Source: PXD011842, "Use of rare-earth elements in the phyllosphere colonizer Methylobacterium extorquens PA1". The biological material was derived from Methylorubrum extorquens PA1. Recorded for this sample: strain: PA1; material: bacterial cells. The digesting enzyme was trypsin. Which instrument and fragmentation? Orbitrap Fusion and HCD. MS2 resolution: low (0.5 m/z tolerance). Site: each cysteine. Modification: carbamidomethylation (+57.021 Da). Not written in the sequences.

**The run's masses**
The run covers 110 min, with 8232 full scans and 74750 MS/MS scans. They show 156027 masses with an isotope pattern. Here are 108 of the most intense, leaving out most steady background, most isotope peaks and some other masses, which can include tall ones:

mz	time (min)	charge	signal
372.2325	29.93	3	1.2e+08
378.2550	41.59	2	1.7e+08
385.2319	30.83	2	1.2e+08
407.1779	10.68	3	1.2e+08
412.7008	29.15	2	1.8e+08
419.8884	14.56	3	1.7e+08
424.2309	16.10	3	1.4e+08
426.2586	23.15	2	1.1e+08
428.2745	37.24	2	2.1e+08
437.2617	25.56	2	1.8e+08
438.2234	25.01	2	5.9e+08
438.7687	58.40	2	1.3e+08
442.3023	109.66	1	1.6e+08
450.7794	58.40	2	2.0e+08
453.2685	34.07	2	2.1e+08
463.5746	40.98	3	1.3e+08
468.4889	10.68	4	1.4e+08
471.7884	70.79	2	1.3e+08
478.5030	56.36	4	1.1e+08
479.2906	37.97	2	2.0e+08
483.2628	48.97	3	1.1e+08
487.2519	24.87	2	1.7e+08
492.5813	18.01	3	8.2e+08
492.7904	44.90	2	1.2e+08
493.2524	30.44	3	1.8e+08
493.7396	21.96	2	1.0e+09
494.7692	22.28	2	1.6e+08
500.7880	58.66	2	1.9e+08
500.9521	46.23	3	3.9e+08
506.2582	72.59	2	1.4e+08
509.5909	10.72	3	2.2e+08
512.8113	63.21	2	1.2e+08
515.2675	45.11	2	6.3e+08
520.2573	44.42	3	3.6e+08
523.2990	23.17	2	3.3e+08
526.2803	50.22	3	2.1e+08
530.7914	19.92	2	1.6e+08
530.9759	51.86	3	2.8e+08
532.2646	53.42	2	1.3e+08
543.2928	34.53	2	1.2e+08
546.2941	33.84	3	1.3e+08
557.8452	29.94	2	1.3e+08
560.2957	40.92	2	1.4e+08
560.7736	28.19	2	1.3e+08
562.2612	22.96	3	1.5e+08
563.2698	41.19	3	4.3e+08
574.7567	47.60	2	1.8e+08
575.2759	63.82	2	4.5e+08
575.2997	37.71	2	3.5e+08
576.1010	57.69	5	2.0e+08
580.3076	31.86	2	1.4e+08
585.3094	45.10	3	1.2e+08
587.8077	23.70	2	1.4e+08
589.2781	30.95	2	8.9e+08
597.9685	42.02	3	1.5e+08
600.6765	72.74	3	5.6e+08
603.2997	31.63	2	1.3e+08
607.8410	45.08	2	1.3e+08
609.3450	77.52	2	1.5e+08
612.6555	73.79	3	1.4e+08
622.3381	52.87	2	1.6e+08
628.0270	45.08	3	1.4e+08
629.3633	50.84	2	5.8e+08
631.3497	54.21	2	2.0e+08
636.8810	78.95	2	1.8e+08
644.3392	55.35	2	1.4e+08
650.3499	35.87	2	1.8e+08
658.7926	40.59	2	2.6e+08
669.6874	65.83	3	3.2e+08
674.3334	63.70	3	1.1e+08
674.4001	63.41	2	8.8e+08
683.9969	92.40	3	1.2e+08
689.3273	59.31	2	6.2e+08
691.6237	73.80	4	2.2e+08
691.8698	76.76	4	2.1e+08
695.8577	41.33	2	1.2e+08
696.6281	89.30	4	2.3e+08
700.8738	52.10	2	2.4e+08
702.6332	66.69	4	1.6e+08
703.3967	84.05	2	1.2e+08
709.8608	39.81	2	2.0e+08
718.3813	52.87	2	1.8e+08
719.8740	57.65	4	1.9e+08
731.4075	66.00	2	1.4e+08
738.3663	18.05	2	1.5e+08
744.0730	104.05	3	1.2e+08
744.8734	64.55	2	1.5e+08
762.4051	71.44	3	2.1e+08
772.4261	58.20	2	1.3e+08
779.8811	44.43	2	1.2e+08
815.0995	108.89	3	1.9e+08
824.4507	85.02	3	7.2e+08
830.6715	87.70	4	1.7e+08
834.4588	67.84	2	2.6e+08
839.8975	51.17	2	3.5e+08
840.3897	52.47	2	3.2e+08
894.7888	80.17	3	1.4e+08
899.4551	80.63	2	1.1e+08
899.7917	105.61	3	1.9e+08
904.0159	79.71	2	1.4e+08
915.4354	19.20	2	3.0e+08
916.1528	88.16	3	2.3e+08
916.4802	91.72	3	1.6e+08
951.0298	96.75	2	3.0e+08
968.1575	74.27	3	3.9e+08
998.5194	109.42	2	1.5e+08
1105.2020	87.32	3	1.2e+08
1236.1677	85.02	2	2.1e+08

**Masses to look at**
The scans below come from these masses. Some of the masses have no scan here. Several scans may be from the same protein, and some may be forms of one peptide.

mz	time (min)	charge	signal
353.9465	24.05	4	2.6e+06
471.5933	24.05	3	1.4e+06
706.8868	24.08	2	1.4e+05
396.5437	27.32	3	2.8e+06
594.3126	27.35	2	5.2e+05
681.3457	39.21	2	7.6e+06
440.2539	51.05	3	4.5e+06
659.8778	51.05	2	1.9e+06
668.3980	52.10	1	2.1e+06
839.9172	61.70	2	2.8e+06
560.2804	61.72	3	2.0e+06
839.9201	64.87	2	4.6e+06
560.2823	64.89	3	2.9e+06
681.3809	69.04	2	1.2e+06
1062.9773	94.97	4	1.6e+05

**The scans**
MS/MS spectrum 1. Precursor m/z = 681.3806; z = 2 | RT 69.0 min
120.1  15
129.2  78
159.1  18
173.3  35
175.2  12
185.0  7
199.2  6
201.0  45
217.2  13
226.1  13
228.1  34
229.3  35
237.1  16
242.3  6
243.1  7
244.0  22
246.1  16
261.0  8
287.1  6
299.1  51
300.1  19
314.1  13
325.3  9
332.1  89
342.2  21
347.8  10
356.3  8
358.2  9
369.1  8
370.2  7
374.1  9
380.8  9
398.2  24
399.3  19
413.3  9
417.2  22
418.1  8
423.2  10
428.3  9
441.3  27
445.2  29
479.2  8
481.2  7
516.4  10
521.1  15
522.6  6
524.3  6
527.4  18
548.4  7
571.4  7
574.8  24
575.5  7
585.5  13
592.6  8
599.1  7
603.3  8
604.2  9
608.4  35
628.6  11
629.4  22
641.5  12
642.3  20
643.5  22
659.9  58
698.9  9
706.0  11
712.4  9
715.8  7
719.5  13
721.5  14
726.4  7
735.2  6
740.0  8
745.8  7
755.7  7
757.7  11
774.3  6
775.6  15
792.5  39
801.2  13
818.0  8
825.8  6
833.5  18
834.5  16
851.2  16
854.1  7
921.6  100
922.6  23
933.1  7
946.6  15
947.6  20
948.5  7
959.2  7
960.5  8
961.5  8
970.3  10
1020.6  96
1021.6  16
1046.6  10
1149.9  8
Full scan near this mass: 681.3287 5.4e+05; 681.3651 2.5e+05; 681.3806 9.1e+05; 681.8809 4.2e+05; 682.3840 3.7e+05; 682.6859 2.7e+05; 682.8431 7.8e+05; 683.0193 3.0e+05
Peptide: (carb)-GLKVEALSFGAAR
Probability correct: 0.80
Other candidates: GLK(carb)VEALSFGAAR (confidence 0.05)
Same sequence; the site is what is uncertain.
Protein: Uncharacterized protein (BK022_16915, A0A1S1P246, Methylorubrum extorquens)
Explained peaks (first sequence): 921.6 (y9); 1020.6 (y10); 792.5 (y8); 608.4 (y6); 228.1 (y2-H2O); 441.3 (b4); 922.6 (y9 13C); 342.2 (b3); 246.1 (y2); 1021.6 (y10 13C); 120.1 (F immonium); 721.5 (y7); 175.2 (y1); 641.5 (b6); 325.3 (b3-NH3); 413.3 (a4); 356.3 (y4-H2O); 960.5 (a9)

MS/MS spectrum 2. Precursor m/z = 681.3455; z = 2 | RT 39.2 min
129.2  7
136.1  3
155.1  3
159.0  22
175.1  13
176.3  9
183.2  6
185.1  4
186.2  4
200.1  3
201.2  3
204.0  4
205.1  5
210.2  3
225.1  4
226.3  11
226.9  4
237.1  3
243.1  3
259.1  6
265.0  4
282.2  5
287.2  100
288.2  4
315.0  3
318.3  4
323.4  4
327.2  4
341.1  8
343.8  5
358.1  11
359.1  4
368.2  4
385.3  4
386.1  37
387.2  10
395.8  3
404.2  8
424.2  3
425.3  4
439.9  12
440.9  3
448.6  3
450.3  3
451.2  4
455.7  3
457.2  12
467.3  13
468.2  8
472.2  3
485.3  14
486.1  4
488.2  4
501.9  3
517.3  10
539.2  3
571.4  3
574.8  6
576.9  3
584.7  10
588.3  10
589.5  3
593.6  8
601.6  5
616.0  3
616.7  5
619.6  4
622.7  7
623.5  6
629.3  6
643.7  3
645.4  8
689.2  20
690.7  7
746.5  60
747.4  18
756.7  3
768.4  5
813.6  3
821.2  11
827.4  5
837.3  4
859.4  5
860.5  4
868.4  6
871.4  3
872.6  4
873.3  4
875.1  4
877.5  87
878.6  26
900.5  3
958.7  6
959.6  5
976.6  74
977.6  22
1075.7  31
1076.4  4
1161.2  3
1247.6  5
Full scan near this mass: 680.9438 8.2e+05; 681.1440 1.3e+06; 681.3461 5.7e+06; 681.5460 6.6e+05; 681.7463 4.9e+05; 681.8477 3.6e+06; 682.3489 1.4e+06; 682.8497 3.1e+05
Peptide: TGQVVMGTAINDR
Probability correct: 0.99
Other candidates: n/a
Protein: Uncharacterized protein (BK022_16915, A0A1S1P246, Methylorubrum extorquens)
Explained peaks: 287.2 (b3); 877.5 (y8); 976.6 (y9); 746.5 (y7); 386.1 (b4); 1075.7 (y10); 878.6 (y8 13C); 159.0 (b2); 977.6 (y9 13C); 747.4 (y7 13C); 485.3 (b5); 467.3 (b5-H2O); 175.1 (y1); 457.2 (a5); 588.3 (y5); 517.3 (y4); 645.4 (a7); 404.2 (y3); 827.4 (b9-H2O); 859.4 (y8-H2O); 368.2 (b4-H2O); 589.5 (y5 13C)

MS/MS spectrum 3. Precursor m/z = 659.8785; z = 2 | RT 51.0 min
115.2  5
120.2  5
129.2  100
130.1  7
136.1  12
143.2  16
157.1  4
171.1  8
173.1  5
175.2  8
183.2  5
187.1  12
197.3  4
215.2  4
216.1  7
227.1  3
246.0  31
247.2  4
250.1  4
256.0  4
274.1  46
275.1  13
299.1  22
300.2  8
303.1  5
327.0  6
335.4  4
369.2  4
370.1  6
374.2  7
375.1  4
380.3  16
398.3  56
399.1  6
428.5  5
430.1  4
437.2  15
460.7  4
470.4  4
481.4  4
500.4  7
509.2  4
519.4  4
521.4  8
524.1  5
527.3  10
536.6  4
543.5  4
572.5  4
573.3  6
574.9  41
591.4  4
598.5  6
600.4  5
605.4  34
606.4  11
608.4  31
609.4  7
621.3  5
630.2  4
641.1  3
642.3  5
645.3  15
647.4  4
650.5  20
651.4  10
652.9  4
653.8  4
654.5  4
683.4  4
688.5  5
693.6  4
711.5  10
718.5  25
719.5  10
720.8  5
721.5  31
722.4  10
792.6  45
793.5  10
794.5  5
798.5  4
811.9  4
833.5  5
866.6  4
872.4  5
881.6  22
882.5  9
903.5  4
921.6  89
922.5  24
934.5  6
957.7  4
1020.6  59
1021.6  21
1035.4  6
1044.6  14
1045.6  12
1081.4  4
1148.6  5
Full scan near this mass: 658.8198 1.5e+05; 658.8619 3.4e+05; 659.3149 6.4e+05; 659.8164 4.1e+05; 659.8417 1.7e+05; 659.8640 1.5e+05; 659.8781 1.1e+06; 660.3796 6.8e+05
Peptide: GLKVEALSFGAAR
Probability correct: 0.99
Other candidates: n/a
Protein: Uncharacterized protein (BK022_16915, A0A1S1P246, Methylorubrum extorquens)
Explained peaks: 921.6 (y9); 1020.6 (y10); 398.3 (b4); 792.6 (y8); 574.9 (y11^2); 246.0 (y2); 608.4 (y6); 721.5 (y7); 922.5 (y9 13C); 299.1 (b3 or y3-H2O); 1021.6 (y10 13C); 143.2 (a2); 380.3 (b4-H2O); 711.5 (b7); 527.3 (b5); 722.4 (y7 13C); 793.5 (y8 13C); 175.2 (y1); 521.4 (y5); 171.1 (b2); 374.2 (y4); 609.4 (y6 13C); 399.1 (b4 13C); 598.5 (b6); 1148.6 (y11); 120.2 (F immonium); 798.5 (b8); 591.4 (y6-NH3); 693.6 (b7-H2O); 903.5 (y9-H2O); 157.1 (y1-H2O)

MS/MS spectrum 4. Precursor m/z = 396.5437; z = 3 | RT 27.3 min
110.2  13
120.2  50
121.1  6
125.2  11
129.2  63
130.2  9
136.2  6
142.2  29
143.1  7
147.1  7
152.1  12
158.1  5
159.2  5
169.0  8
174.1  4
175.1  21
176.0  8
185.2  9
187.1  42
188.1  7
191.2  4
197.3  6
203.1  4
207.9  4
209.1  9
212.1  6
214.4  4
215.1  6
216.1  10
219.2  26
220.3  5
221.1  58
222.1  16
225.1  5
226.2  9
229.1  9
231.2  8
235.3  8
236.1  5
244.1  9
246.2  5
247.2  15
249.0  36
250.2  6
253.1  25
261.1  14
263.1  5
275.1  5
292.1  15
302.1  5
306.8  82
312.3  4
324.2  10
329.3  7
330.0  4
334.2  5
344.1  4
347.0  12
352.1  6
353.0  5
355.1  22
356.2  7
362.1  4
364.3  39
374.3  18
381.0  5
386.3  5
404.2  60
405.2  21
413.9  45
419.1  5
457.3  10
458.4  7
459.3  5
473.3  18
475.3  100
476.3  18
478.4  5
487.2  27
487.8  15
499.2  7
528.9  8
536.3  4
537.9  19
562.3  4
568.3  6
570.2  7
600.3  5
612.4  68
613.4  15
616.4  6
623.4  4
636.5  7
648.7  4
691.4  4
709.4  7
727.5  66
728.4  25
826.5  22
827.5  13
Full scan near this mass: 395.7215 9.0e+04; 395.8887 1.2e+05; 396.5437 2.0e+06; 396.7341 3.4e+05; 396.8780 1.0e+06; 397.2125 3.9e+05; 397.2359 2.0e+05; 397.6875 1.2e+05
Peptide: ITFVDHAGTAR
Probability correct: 0.99
Other candidates: n/a
Protein: Ferredoxin (BK022_17250, A0A1S1P332, Methylorubrum extorquens)
Explained peaks: 475.3 (y5); 306.8 (y6^2); 612.4 (y6); 727.5 (y7); 404.2 (y4); 120.2 (F immonium); 413.9 (y8^2); 187.1 (a2); 364.3 (y7^2); 487.2 (y9^2); 728.4 (y7 13C); 826.5 (y8); 405.2 (y4 13C); 175.1 (y1); 537.9 (y10^2); 476.3 (y5 13C); 613.4 (y6 13C); 827.5 (y8 13C); 110.2 (H immonium); 457.3 (y5-H2O); 246.2 (y2); 158.1 (y1-NH3); 386.3 (y4-H2O)

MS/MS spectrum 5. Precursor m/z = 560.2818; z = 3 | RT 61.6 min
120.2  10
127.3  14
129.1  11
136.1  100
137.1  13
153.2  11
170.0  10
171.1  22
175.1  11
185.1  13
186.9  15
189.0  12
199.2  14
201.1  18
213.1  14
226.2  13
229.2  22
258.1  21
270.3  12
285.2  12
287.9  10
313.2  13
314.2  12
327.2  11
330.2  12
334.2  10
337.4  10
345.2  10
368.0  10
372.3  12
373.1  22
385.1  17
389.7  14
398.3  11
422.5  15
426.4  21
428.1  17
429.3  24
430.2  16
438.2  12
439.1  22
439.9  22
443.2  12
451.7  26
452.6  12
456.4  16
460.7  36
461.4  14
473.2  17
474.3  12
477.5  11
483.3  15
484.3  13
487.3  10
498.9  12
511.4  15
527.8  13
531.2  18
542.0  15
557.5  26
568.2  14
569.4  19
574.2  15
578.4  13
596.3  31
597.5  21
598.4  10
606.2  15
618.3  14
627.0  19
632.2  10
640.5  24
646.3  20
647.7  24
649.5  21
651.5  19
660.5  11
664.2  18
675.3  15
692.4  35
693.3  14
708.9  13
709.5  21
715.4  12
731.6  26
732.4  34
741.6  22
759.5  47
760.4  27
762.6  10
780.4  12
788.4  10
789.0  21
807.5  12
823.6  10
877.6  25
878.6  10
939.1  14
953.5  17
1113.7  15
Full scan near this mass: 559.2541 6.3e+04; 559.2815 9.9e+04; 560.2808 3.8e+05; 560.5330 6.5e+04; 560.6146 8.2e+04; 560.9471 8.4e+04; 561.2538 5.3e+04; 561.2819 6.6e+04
Peptide: TIDGEVGSTVMETAIR
Probability correct: 0.90
Other candidates: n/a
Protein: Ferredoxin (BK022_17250, A0A1S1P332, Methylorubrum extorquens)
Explained peaks: 759.5 (b8); 460.7 (y8^2); 732.4 (y14^2); 760.4 (b8 13C); 675.3 (y13^2); 330.2 (b3); 175.1 (y1)

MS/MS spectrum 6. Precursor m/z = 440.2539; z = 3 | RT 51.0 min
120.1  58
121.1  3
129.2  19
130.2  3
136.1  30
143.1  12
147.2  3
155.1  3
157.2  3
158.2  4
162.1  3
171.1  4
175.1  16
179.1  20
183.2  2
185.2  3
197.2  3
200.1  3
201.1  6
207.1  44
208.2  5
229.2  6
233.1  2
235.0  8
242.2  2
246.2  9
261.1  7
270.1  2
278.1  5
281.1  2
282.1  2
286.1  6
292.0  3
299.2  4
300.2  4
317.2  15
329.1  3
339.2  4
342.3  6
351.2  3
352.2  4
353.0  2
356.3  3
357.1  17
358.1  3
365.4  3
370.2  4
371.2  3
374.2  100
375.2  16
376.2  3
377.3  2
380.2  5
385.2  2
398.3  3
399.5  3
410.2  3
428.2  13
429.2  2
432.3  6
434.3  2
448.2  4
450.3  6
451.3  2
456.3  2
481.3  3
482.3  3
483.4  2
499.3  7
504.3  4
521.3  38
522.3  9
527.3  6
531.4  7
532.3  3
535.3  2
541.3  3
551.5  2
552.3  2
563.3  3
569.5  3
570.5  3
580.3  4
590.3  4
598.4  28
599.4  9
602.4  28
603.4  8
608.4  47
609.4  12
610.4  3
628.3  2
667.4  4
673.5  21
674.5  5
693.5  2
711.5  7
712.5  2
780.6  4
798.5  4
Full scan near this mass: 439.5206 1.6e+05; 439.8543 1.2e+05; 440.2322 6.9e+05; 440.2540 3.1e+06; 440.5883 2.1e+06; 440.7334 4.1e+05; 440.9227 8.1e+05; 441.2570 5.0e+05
The same neutral mass as scan 3, at another charge and at about the same time. Recurring here: that scan's b6, b7, b8, y1, y2, y4, y5 and y6.
Peptide: GLKVEALSFGAAR
Probability correct: 0.99
Other candidates: n/a
Protein: Uncharacterized protein (BK022_16915, A0A1S1P246, Methylorubrum extorquens)
Explained peaks: 374.2 (y4); 120.1 (F immonium); 608.4 (y6); 521.3 (y5); 598.4 (b6); 357.1 (y4-NH3); 175.1 (y1); 375.2 (y4 13C); 317.2 (y3); 609.4 (y6 13C); 143.1 (a2); 246.2 (y2); 599.4 (b6 13C); 522.3 (y5 13C); 711.5 (b7); 527.3 (b5); 171.1 (b2); 798.5 (b8); 398.3 (b4); 358.1 (y4-NH3 13C); 712.5 (b7 13C)

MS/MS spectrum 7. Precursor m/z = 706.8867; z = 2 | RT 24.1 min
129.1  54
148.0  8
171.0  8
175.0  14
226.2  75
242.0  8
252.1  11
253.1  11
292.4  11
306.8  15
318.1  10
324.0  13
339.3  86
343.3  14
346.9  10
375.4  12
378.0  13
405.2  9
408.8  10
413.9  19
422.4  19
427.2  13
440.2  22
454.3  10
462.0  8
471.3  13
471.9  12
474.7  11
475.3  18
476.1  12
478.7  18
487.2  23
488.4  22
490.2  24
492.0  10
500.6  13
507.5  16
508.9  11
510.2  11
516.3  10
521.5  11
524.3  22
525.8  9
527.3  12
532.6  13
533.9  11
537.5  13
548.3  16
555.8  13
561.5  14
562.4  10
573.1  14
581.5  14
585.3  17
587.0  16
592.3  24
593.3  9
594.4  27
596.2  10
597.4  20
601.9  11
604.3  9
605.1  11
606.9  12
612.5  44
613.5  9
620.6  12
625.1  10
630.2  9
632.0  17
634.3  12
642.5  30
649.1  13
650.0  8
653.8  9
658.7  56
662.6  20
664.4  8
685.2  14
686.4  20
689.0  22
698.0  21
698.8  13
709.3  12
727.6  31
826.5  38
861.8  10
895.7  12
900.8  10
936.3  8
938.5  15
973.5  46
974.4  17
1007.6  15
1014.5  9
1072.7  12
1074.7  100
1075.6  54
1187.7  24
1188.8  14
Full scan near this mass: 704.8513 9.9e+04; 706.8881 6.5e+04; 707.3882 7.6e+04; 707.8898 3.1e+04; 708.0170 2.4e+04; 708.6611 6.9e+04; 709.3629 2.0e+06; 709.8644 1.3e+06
Relative to scan 4, this peptide measures about 225.15 Da heavier. Shared peaks include that scan's y1, y5, y6, y6^2, y7, y8 and y8^2.
Peptide: PKITFVDHAGTAR
Probability correct: 0.99
Other candidates: n/a
Protein: Ferredoxin (BK022_17250, A0A1S1P332, Methylorubrum extorquens)
Explained peaks: 1074.7 (y10); 339.3 (b3); 226.2 (b2); 658.7 (y12^2); 1075.6 (y10 13C); 973.5 (y9); 612.5 (y6); 826.5 (y8); 727.6 (y7); 594.4 (y11^2 or y6-H2O); 1187.7 (y11); 440.2 (b4); 698.0 (parent-H2O^2); 686.4 (b6); 413.9 (y8^2); 422.4 (b4-H2O); 475.3 (y5); 974.4 (y9 13C); 938.5 (b8); 306.8 (y6^2); 175.0 (y1); 1188.8 (y11 13C); 613.5 (y6 13C)

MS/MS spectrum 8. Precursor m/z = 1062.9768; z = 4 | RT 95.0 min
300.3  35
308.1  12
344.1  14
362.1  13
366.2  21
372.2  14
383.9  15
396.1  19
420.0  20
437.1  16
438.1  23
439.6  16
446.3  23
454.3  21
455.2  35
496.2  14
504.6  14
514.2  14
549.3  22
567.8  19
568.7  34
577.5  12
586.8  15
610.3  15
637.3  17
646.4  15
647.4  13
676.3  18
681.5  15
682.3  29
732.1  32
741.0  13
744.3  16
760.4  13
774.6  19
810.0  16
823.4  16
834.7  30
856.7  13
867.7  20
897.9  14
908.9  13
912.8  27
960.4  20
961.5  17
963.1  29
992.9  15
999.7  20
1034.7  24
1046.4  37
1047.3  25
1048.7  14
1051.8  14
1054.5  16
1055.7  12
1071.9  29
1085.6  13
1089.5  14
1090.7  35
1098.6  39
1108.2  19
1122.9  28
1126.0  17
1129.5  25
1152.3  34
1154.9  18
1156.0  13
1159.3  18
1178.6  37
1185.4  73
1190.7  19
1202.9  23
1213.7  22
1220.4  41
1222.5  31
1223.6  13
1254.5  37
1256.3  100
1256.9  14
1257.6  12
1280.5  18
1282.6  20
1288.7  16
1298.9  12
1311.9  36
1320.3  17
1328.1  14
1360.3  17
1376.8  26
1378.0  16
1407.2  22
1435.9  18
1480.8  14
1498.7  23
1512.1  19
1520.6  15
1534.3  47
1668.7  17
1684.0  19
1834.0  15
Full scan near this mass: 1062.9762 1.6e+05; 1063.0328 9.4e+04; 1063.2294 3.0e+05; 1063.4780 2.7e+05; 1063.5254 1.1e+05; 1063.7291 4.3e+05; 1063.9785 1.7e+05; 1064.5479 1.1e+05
Peptide: QGGTGAILWTGAAANEIQAMDAMAHDAGYYDHSDLPENMR
Probability correct: 0.90
Other candidates: n/a
Protein: Uncharacterized protein (BK022_16915, A0A1S1P246, Methylorubrum extorquens)
Explained peaks: 1220.4 (y21^2); 1098.6 (y9); 1046.4 (y28^3); 455.2 (b6-NH3); 1222.5 (y33^3); 834.7 (y14^2); 1498.7 (b16); 549.3 (y4); 1213.7 (y10); 960.4 (y16^2); 1154.9 (y20^2); 646.4 (y5); 344.1 (b4); 1085.6 (a12)

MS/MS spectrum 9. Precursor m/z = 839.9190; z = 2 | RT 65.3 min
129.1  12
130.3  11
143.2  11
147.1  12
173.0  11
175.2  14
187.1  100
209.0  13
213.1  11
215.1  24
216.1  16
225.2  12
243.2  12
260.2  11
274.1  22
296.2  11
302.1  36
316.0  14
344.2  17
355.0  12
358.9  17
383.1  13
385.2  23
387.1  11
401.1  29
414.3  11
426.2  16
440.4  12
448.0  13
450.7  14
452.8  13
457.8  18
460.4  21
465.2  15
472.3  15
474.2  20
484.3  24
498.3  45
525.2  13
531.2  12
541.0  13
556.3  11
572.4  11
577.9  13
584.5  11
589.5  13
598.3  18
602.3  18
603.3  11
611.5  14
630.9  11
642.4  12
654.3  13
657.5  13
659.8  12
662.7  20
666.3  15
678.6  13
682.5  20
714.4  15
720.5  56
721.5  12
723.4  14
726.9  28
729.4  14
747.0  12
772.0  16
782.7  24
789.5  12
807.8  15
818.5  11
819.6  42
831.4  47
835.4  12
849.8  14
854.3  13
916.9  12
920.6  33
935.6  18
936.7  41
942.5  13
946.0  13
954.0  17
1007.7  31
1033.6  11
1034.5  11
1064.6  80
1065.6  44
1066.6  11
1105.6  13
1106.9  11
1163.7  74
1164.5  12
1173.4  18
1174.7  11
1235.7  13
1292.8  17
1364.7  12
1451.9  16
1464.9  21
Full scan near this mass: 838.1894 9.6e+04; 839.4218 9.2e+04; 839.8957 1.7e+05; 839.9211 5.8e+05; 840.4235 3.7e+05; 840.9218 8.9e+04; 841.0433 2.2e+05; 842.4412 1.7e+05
Peptide: TIDGEVGSTVMETAIR
Probability correct: 0.99
Other candidates: n/a
Protein: Ferredoxin (BK022_17250, A0A1S1P332, Methylorubrum extorquens)
Explained peaks: 187.1 (a2); 1064.6 (y10); 1163.7 (y11); 720.5 (y6); 498.3 (b5-H2O); 1065.6 (y10 13C); 819.6 (y7); 302.1 (a3); 920.6 (y8); 1007.7 (y9); 215.1 (b2); 460.4 (y4); 1464.9 (y14); 1292.8 (y12); 175.2 (y1); 589.5 (y5); 654.3 (b7-H2O); 789.5 (y15^2); 1164.5 (y11 13C); 721.5 (y6 13C); 572.4 (y5-NH3)

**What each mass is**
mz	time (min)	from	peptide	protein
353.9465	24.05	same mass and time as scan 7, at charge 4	PKITFVDHAGTAR	Ferredoxin (A0A1S1P332)
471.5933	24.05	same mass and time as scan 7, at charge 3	PKITFVDHAGTAR	Ferredoxin (A0A1S1P332)
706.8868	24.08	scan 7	PKITFVDHAGTAR	Ferredoxin (A0A1S1P332)
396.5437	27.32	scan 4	ITFVDHAGTAR	Ferredoxin (A0A1S1P332)
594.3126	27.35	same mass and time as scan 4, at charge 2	ITFVDHAGTAR	Ferredoxin (A0A1S1P332)
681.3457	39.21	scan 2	TGQVVMGTAINDR	Uncharacterized protein (A0A1S1P246)
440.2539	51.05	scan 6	GLKVEALSFGAAR	Uncharacterized protein (A0A1S1P246)
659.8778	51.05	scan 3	GLKVEALSFGAAR	Uncharacterized protein (A0A1S1P246)
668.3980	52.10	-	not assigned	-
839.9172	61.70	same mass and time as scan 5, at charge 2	TIDGEVGSTVMETAIR	Ferredoxin (A0A1S1P332)
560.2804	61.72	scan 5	TIDGEVGSTVMETAIR	Ferredoxin (A0A1S1P332)
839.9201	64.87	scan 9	TIDGEVGSTVMETAIR	Ferredoxin (A0A1S1P332)
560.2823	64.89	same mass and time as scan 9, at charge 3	TIDGEVGSTVMETAIR	Ferredoxin (A0A1S1P332)
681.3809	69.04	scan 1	(carb)-GLKVEALSFGAAR (site uncertain)	Uncharacterized protein (A0A1S1P246)
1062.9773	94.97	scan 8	QGGTGAILWTGAAANEIQAMDAMAHDAGYYDHSDLPENMR	Uncharacterized protein (A0A1S1P246)

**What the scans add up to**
- Scans 1, 2, 3, 6 and 8: 3 peptides of Uncharacterized protein (BK022_16915, A0A1S1P246, Methylorubrum extorquens). These scans cover residues 8-47, 49-61 and 74-86 of its 93 residues.
- Scans 4, 5, 7 and 9: 3 peptides of Ferredoxin (BK022_17250, A0A1S1P332, Methylorubrum extorquens). These scans cover residues 2-30 of its 106 residues.